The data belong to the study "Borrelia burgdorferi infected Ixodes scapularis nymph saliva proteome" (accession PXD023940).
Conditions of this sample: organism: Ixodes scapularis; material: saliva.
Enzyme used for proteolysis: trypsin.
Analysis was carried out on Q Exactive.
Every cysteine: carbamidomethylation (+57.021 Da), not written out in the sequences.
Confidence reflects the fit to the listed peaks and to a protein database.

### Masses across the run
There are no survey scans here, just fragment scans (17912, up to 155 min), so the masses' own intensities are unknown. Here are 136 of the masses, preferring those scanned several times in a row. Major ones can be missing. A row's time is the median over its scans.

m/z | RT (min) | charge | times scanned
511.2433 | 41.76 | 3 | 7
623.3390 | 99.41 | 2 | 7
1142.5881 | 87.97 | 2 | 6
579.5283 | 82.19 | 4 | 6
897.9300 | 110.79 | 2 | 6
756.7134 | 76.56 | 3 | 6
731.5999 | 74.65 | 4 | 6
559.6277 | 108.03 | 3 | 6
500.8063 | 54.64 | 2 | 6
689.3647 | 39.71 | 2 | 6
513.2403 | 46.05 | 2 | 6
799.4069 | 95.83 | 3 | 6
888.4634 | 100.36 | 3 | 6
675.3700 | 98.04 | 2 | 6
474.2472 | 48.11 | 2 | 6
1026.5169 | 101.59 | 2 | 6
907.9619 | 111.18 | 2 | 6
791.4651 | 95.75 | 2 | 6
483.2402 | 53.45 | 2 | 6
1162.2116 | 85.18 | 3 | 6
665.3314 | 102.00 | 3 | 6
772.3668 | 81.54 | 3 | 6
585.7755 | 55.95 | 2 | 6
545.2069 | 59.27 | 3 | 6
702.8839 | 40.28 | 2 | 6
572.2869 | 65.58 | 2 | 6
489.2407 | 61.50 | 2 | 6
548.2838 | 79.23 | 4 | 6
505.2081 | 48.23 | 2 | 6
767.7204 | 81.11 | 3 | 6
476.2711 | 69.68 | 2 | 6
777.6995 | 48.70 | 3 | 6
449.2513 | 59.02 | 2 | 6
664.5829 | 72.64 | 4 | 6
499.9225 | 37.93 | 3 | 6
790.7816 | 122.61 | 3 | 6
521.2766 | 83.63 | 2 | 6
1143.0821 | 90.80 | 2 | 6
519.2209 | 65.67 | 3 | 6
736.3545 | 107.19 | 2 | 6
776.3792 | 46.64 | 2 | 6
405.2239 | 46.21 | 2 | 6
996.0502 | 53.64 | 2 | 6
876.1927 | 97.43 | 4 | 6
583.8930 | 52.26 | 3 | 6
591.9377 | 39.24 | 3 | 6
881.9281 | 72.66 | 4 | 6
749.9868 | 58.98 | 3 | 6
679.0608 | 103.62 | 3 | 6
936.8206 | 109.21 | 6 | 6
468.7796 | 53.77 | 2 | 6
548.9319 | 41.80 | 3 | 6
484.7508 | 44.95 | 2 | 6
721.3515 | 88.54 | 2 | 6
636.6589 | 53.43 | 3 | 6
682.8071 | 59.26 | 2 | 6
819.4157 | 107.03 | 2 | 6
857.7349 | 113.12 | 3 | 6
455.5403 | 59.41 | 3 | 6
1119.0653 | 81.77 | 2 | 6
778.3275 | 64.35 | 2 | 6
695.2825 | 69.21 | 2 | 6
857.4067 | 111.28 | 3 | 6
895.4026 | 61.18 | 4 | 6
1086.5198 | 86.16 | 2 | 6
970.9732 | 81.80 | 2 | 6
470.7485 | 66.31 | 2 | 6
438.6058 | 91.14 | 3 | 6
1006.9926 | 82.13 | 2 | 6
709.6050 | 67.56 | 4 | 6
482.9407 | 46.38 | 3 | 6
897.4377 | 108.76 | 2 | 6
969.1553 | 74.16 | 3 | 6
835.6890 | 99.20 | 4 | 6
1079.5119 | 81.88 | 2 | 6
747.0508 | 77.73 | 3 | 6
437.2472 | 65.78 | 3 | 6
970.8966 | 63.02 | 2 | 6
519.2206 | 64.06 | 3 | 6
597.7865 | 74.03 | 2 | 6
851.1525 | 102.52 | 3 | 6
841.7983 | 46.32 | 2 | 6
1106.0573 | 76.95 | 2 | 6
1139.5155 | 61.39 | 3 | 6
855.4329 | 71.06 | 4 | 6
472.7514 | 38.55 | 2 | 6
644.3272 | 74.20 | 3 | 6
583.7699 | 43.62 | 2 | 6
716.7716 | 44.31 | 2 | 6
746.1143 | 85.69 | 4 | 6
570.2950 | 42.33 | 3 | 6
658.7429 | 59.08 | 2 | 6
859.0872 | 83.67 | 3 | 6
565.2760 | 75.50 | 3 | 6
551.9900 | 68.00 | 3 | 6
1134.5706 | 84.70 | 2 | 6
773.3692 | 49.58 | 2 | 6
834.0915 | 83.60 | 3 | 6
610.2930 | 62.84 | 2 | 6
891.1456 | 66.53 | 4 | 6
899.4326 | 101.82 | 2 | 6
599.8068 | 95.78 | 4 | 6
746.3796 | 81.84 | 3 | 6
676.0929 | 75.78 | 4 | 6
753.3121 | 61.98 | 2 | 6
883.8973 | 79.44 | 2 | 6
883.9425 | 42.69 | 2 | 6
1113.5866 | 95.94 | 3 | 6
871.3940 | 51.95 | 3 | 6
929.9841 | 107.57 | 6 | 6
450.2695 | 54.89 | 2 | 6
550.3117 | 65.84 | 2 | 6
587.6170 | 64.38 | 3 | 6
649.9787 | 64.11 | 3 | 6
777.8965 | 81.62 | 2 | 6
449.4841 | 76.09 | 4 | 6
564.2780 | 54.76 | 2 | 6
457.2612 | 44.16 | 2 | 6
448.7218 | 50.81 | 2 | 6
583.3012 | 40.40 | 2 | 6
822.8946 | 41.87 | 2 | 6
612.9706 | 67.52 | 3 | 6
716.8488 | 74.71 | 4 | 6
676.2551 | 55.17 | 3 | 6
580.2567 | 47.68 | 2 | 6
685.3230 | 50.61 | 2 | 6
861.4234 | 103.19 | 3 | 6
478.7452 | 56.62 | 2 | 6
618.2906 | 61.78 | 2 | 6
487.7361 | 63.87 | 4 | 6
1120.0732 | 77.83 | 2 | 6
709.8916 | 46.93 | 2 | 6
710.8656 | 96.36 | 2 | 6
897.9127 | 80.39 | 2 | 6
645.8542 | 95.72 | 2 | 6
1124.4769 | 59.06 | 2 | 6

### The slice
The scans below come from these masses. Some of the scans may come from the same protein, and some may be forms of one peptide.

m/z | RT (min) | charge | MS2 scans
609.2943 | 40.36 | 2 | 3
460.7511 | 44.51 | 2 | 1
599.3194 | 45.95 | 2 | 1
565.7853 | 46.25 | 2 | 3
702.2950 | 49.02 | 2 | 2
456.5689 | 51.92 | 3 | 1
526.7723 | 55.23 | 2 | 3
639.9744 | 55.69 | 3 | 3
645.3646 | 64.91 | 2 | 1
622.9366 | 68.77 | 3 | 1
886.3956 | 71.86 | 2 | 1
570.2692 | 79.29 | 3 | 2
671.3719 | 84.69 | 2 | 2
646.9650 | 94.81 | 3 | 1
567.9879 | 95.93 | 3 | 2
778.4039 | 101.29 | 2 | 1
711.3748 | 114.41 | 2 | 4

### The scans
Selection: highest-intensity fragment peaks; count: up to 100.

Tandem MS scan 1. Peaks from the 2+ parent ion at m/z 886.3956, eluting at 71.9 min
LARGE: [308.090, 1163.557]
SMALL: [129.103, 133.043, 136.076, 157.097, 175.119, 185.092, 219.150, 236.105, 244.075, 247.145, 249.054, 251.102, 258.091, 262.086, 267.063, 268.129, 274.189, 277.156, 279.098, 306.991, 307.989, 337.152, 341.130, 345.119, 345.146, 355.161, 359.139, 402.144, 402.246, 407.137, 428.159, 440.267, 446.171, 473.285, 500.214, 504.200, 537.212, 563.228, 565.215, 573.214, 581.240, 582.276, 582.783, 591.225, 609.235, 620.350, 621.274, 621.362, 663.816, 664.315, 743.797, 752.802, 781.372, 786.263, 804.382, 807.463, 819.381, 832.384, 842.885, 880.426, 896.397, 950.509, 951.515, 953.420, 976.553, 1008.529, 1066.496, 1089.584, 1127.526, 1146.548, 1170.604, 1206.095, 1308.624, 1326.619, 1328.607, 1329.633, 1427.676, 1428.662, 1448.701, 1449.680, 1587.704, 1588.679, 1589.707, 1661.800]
Peptide matches:
1. SPCTYPIGDTCTLMR - 99%
Identified fragments:
133.043 immonium C(cam)
136.076 immonium Y
157.097 a2
175.119 y1
185.092 b2
244.075 CT-H2O internal
258.091 PC internal
262.086 CT internal
341.130 PCT-H2O internal
345.119 b3
359.139 PCT internal
428.159 b4-H2O
446.171 b4
581.240 a5
582.276 y10 2+
591.225 b5-H2O
609.235 b5
663.816 y11 2+
781.372 y6
819.381 b7
842.885 y14 2+
896.397 y7
953.420 y8
1066.496 y9
1163.557 y10
1308.624 y11-H2O
1326.619 y11
1427.676 y12
1587.704 y13

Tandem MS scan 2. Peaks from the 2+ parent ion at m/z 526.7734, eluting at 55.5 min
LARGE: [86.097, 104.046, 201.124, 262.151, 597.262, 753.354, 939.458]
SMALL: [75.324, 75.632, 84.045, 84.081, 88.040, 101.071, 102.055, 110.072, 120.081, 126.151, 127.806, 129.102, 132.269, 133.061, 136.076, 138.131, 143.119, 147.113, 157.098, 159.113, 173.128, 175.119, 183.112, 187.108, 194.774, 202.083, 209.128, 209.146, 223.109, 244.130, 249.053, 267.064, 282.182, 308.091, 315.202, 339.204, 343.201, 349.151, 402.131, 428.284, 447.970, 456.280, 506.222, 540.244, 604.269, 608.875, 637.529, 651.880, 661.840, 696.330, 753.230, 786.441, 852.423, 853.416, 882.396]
Peptide matches:
1. ISVGVGYDSR - 99%
Identified fragments:
86.097 immonium L/I
88.040 immonium D
129.102 VG-CO internal
136.076 immonium Y
157.098 VG internal
159.113 SV-CO internal
173.128 a2
175.119 y1
183.112 b2-H2O
187.108 SV internal
201.124 b2
244.130 SVG internal
262.151 y2
282.182 b3-H2O
339.204 b4-H2O
428.284 a5
456.280 b5
540.244 y4
597.262 y5
696.330 y6
753.354 y7
852.423 y8
939.458 y9

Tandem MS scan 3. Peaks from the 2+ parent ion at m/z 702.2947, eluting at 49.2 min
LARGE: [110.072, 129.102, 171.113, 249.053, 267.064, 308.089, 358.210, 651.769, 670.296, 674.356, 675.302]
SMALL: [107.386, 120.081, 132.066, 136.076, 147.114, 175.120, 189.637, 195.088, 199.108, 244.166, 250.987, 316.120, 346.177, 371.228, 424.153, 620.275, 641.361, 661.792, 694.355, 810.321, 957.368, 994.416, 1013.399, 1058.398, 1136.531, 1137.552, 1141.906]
Peptide matches:
1. TPFTM[Oxidation]GETDNM[Oxidation]K - 99%
Identified fragments:
120.081 immonium F
129.102 y1-H2O
147.114 y1
171.113 a2
199.108 b2
346.177 b3
651.769 y11 2+
670.296 precursor-CH4SO 2+
810.321 y7
957.368 y8
994.416 y9-CH4SO
1058.398 y9

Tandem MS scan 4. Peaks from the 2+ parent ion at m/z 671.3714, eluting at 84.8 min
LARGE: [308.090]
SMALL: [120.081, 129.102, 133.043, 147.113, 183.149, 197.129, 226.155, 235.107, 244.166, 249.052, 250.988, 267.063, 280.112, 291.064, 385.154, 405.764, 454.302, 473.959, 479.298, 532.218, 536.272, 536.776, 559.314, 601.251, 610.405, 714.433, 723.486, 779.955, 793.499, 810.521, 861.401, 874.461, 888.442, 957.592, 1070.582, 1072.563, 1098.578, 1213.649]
Peptide matches:
1. [Gln->pyro-Glu]-QICFSIRPLPK - 99%
Identified fragments:
120.081 immonium F
129.102 y1-H2O
133.043 immonium C(cam)
147.113 y1
197.129 a2
226.155 y2-H2O
244.166 y2
385.154 b3
405.764 y7 2+
454.302 y4
479.298 y8 2+
532.218 b4
559.314 y9 2+
601.251 b5-H2O
610.405 y5
723.486 y6
793.499 y7-NH3
810.521 y7
888.442 b7
957.592 y8
1070.582 a9
1098.578 b9

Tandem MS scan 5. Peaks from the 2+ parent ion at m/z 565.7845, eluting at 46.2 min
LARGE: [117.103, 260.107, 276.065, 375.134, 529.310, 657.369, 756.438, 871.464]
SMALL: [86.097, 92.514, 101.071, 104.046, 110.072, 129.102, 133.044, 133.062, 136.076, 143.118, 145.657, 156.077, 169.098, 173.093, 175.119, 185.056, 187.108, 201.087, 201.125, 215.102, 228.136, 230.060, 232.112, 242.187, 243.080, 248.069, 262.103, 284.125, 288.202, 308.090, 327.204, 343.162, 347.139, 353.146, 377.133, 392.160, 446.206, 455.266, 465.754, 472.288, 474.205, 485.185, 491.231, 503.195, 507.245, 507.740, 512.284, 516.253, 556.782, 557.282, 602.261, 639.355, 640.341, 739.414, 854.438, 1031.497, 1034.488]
Peptide matches:
1. VCDVQGPSIR - 99%
Identified fragments:
86.097 immonium L/I
101.071 immonium Q
133.044 immonium C(cam)
175.119 y1
187.108 DV-CO internal
201.125 SI internal
215.102 DV internal
228.136 VQ internal
232.112 a2
248.069 CD-CO internal
260.107 b2
276.065 CD internal
288.202 y2
343.162 DVQ internal
347.139 a3
375.134 b3
446.206 a4
455.266 y4-NH3
472.288 y4
474.205 b4
503.195 CDVQ internal
507.245 y9-H2O 2+
507.740 y9-NH3 2+
512.284 y5-NH3
516.253 y9 2+
529.310 y5
556.782 precursor-H2O 2+
557.282 precursor-H2O 2+ isotope
602.261 b5
639.355 y6-H2O
640.341 y6-NH3
657.369 y6
739.414 y7-NH3
756.438 y7
854.438 y8-NH3
871.464 y8
1031.497 y9

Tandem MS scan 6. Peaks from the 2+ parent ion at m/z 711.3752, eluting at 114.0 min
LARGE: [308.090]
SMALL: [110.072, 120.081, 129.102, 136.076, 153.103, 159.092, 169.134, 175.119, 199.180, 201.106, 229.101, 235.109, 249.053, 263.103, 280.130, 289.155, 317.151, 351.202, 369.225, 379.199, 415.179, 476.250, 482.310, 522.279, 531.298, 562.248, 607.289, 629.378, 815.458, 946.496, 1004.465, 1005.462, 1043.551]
Peptide matches:
1. [Gln->pyro-Glu]-QAPVPMWFIPPR - 99%
Identified fragments:
120.081 immonium F
159.092 immonium W
175.119 y1
263.103 b3-NH3
280.130 b3
351.202 a4
369.225 y3
379.199 b4
415.179 PMW internal
476.250 b5
482.310 y4
522.279 y8 2+
562.248 PMWF internal
607.289 b6
629.378 y5
815.458 y6
946.496 y7
1043.551 y8

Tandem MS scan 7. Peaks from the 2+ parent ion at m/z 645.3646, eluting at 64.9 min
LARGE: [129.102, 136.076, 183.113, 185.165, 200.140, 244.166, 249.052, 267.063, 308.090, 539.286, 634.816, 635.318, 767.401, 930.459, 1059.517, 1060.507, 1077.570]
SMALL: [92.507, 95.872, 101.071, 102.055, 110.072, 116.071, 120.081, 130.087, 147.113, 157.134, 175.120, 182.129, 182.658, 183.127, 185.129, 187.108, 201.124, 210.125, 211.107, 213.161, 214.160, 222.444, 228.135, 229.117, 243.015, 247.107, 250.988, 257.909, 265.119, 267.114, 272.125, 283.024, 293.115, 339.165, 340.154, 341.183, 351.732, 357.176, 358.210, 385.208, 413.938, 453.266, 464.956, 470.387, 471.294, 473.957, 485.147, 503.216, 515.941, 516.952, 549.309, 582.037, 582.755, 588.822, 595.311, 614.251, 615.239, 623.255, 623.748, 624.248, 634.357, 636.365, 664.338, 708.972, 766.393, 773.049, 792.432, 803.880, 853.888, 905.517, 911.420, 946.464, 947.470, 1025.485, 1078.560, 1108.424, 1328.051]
Peptide matches:
1. IVGDIKDFQVR - 99%
Identified fragments:
101.071 immonium Q
120.081 immonium F
175.120 y1
185.165 a2
213.161 b2
385.208 b4
453.266 y7 2+
539.286 y9 2+
549.309 y4
588.822 y10 2+
636.365 precursor-H2O 2+
664.338 y5
792.432 y6
905.517 y7
1077.570 y9

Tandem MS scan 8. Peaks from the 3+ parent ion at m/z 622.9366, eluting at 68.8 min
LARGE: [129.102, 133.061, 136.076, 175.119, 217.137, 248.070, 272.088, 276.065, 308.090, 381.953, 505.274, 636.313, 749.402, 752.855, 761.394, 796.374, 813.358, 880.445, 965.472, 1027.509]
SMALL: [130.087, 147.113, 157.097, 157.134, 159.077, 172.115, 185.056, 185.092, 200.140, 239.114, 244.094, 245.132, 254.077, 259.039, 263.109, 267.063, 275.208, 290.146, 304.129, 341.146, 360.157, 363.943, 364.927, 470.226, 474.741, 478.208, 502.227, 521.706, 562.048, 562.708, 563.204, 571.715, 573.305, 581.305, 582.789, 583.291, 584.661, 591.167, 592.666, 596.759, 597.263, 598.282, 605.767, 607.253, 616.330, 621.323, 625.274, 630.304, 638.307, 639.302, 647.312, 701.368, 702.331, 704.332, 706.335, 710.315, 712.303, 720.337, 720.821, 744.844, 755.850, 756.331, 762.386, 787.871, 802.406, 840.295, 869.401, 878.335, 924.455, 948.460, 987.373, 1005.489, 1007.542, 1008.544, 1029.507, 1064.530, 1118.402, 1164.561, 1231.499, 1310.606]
Peptide matches:
1. DCSPNEHFMIMGATTR - 99%
Identified fragments:
175.119 y1
248.070 a2
276.065 b2
341.146 PNE internal
478.208 PNEH internal
505.274 y5
582.789 y10 2+
583.291 y10 2+ isotope
607.253 b10-H2O 2+
625.274 PNEHF internal
636.313 y6
638.307 y11-H2O 2+
647.312 y11 2+
704.332 y12 2+
749.402 y7
752.855 y13 2+
787.871 y14-NH3 2+
796.374 y14 2+
840.295 b7
880.445 y8
987.373 b8
1027.509 y9
1118.402 b9
1164.561 y10
1231.499 b10

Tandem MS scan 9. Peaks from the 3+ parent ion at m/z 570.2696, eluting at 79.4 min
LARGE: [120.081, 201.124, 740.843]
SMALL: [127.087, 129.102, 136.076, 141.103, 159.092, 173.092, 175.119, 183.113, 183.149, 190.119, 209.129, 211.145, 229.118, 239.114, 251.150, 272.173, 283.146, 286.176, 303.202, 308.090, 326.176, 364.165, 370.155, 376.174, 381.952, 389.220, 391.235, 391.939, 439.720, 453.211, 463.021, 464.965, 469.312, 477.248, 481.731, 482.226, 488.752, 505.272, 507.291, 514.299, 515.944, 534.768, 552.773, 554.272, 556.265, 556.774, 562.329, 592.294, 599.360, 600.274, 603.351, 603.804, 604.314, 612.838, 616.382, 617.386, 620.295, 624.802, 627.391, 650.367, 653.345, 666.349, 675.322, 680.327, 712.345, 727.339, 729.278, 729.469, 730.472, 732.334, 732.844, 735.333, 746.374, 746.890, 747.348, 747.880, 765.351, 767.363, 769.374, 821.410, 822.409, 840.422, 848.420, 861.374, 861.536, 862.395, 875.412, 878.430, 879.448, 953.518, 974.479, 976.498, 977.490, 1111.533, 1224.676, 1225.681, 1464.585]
Peptide matches:
1. DLMTHHLNFFYDR - 99%
Identified fragments:
120.081 immonium F
136.076 immonium Y
175.119 y1
201.124 a2
229.118 b2
239.114 TH internal
251.150 HL internal
370.155 MTH internal
376.174 THH internal
453.211 y3
481.731 b8 2+
556.265 y8 2+
600.274 y4
620.295 b10-NH3 2+
624.802 y9 2+
675.322 y10 2+
732.334 y11-NH3 2+
735.333 b6
740.843 y11 2+
747.348 y5
848.420 b7
974.479 y7
1111.533 y8

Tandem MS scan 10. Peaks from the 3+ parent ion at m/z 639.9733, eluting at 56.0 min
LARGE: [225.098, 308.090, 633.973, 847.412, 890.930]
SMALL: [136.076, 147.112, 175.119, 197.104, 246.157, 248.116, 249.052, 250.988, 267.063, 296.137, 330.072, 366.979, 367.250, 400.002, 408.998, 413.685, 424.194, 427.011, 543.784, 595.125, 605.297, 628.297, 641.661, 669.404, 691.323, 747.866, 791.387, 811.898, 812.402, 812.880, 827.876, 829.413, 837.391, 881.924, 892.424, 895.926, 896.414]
Peptide matches:
1. HSAQIGDESFSIRDEAR - 99%
Identified fragments:
175.119 y1
197.104 a2
225.098 b2
246.157 y2
296.137 b3
424.194 b4
605.297 y10 2+
633.973 precursor-H2O 3+
691.323 y12 2+
747.866 y13 2+
811.898 y14 2+
812.402 y14 2+ isotope
827.876 b15-H2O 2+
829.413 y7-NH3
847.412 y15 2+
881.924 y16-H2O 2+
890.930 y16 2+

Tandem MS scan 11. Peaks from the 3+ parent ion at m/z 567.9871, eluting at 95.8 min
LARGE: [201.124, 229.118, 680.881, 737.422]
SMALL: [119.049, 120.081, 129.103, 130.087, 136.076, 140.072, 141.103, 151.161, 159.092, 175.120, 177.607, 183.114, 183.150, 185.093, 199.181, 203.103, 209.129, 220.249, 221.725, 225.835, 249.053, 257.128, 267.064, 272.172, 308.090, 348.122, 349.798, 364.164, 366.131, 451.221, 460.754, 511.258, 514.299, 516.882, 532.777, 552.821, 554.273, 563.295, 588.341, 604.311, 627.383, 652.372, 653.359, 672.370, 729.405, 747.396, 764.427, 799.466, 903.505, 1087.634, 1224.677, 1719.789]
Peptide matches:
1. DLLGQAAIRPLTMFR - 99%
Identified fragments:
120.081 immonium F
175.120 y1
201.124 a2
229.118 b2
460.754 y7 2+
552.821 y9 2+
554.273 y4
588.341 y10 2+
652.372 y11 2+
672.370 y12-NH3 2+
680.881 y12 2+
737.422 y13 2+
747.396 y6-NH3

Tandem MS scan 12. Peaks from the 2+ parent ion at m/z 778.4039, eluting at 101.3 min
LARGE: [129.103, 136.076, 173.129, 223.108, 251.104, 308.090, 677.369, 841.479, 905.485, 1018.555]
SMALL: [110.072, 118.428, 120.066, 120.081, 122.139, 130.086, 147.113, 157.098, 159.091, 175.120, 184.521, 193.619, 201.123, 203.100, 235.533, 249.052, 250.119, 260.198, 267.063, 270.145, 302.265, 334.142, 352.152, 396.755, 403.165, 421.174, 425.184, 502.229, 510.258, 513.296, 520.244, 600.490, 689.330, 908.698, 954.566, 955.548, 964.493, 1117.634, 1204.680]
Peptide matches:
1. SYTSVIDLEM[Oxidation]ILR - 99%
Identified fragments:
136.076 immonium Y
175.120 y1
223.108 a2
251.104 b2
334.142 b3-H2O
352.152 b3
421.174 b4-H2O
520.244 b5-H2O
677.369 y5
841.479 y7-CH4SO
905.485 y7
954.566 y8-CH4SO
1117.634 y9

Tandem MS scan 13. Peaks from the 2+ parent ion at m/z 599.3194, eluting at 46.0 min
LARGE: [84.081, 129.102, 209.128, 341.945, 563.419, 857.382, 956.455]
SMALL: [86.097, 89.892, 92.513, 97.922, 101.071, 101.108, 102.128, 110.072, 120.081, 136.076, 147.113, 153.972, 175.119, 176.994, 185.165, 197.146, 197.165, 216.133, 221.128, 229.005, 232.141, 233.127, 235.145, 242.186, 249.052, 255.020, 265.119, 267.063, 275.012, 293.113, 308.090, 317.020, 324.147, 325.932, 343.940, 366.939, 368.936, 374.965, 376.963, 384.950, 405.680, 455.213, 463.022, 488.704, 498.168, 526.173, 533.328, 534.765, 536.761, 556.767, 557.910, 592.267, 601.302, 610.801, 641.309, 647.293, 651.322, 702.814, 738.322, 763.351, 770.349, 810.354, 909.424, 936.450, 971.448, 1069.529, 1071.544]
Peptide matches:
1. KIVSEMAYTR - 99%
Identified fragments:
84.081 immonium K-NH3
86.097 immonium L/I
101.108 a1
136.076 immonium Y
175.119 y1
242.186 b2
641.309 y5
770.349 y6
857.382 y7
956.455 y8
1069.529 y9

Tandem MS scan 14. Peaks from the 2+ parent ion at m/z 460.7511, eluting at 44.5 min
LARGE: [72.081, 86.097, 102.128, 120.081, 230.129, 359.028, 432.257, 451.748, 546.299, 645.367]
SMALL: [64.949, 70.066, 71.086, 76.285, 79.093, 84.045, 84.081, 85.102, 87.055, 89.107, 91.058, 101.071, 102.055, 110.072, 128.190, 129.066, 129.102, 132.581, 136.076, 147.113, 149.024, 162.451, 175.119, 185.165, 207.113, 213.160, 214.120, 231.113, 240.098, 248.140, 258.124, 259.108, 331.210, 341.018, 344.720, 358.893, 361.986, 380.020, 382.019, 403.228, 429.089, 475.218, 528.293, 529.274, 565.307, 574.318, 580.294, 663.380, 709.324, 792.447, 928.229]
Peptide matches:
1. QFVNTGVR - 99%
Identified fragments:
72.081 immonium V
84.045 immonium Q-NH3
87.055 immonium N
101.071 a1
120.081 immonium F
175.119 y1
214.120 VN internal
248.140 a2
258.124 b2-H2O
259.108 b2-NH3
331.210 y3
432.257 y4
451.748 precursor-H2O 2+
528.293 y5-H2O
529.274 y5-NH3
546.299 y5
645.367 y6
792.447 y7

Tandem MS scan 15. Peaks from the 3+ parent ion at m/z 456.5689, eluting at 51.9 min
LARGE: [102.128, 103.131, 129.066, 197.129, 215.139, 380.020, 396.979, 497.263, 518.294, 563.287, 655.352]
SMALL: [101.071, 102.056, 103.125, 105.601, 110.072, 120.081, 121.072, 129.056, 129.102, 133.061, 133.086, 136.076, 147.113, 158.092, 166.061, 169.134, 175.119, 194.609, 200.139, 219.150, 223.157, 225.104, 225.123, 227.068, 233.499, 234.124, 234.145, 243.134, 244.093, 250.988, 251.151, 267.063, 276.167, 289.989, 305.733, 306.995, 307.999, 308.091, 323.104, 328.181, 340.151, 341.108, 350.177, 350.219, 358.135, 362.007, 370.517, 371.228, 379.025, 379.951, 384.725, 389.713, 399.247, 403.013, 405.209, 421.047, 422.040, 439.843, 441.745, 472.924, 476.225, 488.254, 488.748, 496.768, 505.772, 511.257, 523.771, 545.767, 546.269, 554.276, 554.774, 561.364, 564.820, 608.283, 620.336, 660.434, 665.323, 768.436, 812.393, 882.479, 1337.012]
Peptide matches:
1. EIDQNLHIETR - 99%
Identified fragments:
101.071 immonium Q
102.056 a1
110.072 immonium H
158.092 y1-NH3
175.119 y1
215.139 a2
225.123 b2-H2O
243.134 b2
276.167 y2
328.181 y5 2+
340.151 b3-H2O
358.135 DQN internal
384.725 y6 2+
405.209 y3
441.745 y7 2+
496.768 y8-H2O 2+
497.263 y8-NH3 2+
505.772 y8 2+
518.294 y4
554.276 y9-H2O 2+
554.774 y9-NH3 2+
563.287 y9 2+
655.352 y5
768.436 y6
882.479 y7

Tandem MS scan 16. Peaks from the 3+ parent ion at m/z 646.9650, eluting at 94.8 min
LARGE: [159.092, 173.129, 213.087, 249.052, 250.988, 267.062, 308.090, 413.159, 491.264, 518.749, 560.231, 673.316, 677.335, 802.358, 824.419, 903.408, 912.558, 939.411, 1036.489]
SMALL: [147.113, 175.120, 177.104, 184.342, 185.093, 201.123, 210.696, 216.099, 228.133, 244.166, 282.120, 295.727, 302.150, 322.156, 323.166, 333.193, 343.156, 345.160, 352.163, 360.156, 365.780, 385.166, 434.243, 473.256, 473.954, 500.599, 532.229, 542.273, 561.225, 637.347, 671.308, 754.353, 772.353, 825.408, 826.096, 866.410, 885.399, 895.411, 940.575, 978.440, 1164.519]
Peptide matches:
1. MSGHFLETPDFWGTWK - 99%
Identified fragments:
147.113 y1
159.092 immonium W
185.093 PD-CO internal
213.087 PD internal
282.120 SGH internal
333.193 y2
345.160 WGT internal
360.156 PDF internal
385.166 a4
413.159 b4
434.243 y3
473.256 y4-H2O
491.264 y4
518.749 y8 2+
560.231 b5
673.316 b6
677.335 y5
802.358 b7
824.419 y6
885.399 b8-H2O
895.411 y15-H2O 2+
903.408 b8
1036.489 y8

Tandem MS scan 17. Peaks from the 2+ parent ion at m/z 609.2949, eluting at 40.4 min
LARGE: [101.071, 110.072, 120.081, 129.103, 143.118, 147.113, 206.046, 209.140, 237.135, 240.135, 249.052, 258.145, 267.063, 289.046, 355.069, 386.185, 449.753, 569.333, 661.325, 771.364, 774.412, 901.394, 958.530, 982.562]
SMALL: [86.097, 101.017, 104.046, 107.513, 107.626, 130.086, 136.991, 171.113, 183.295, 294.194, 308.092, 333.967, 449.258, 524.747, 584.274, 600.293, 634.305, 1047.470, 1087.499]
Peptide matches:
1. GIFEHTEEQK - 90%
Identified fragments:
86.097 immonium L/I
101.071 immonium Q
110.072 immonium H
120.081 immonium F
129.103 y1-H2O
130.086 y1-NH3
143.118 a2
147.113 y1
171.113 b2
258.145 y2-NH3
386.185 y6 2+
600.293 precursor-H2O 2+
634.305 y5
771.364 y6
1047.470 y8

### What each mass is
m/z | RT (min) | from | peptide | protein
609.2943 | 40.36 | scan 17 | GIFEHTEEQK | Putative vitellogenin-1 (A0A4D5RGV6)
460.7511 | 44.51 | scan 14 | QFVNTGVR | Putative vitellogenin-1 (A0A4D5RGV6)
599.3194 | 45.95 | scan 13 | KIVSEMAYTR | Putative vitellogenin-1 (A0A4D5RGV6)
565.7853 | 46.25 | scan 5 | VCDVQGPSIR | Putative vitellogenin-1 (A0A4D5RGV6)
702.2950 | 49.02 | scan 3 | TPFTM[Oxidation]GETDNM[Oxidation]K | Putative vitellogenin-1 (A0A4D5RGV6)
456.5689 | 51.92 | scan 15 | EIDQNLHIETR | Putative vitellogenin-1 (A0A4D5RGV6)
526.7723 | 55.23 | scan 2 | ISVGVGYDSR | Putative vitellogenin-1 (A0A4D5RGV6)
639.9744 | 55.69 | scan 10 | HSAQIGDESFSIRDEAR | Putative vitellogenin-1 (A0A4D5RGV6)
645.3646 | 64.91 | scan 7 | IVGDIKDFQVR | Putative vitellogenin-1 (A0A4D5RGV6)
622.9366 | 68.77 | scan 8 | DCSPNEHFMIMGATTR | Putative vitellogenin-1 (A0A4D5RGV6)
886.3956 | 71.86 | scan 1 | SPCTYPIGDTCTLMR | Putative vitellogenin-1 (A0A4D5RGV6)
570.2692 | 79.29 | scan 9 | DLMTHHLNFFYDR | Putative vitellogenin-1 (A0A4D5RGV6)
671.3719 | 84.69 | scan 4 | [Gln->pyro-Glu]-QICFSIRPLPK | Putative vitellogenin-1 (A0A4D5RGV6)
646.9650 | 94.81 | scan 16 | MSGHFLETPDFWGTWK | Putative vitellogenin-1 (A0A4D5RGV6)
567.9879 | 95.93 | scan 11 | DLLGQAAIRPLTMFR | Putative vitellogenin-1 (A0A4D5RGV6)
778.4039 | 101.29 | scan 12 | SYTSVIDLEM[Oxidation]ILR | Putative vitellogenin-1 (A0A4D5RGV6)
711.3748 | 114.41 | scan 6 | [Gln->pyro-Glu]-QAPVPMWFIPPR | Putative vitellogenin-1 (A0A4D5RGV6)

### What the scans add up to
- Scans 1, 2, 3, 4, 5, 6, 7, 8, 9, 10, 11, 12, 13, 14, 15, 16 and 17: 17 peptides of Putative vitellogenin-1 (A0A4D5RGV6). These scans cover residues 793-803, 848-858, 938-947, 1032-1047, 1111-1140, 1146-1155, 1158-1182, 1232-1241, 1370-1381, 1402-1411, 1432-1447, 1494-1501, 1594-1608, 1621-1631 and 1660-1674 of its 1693 residues.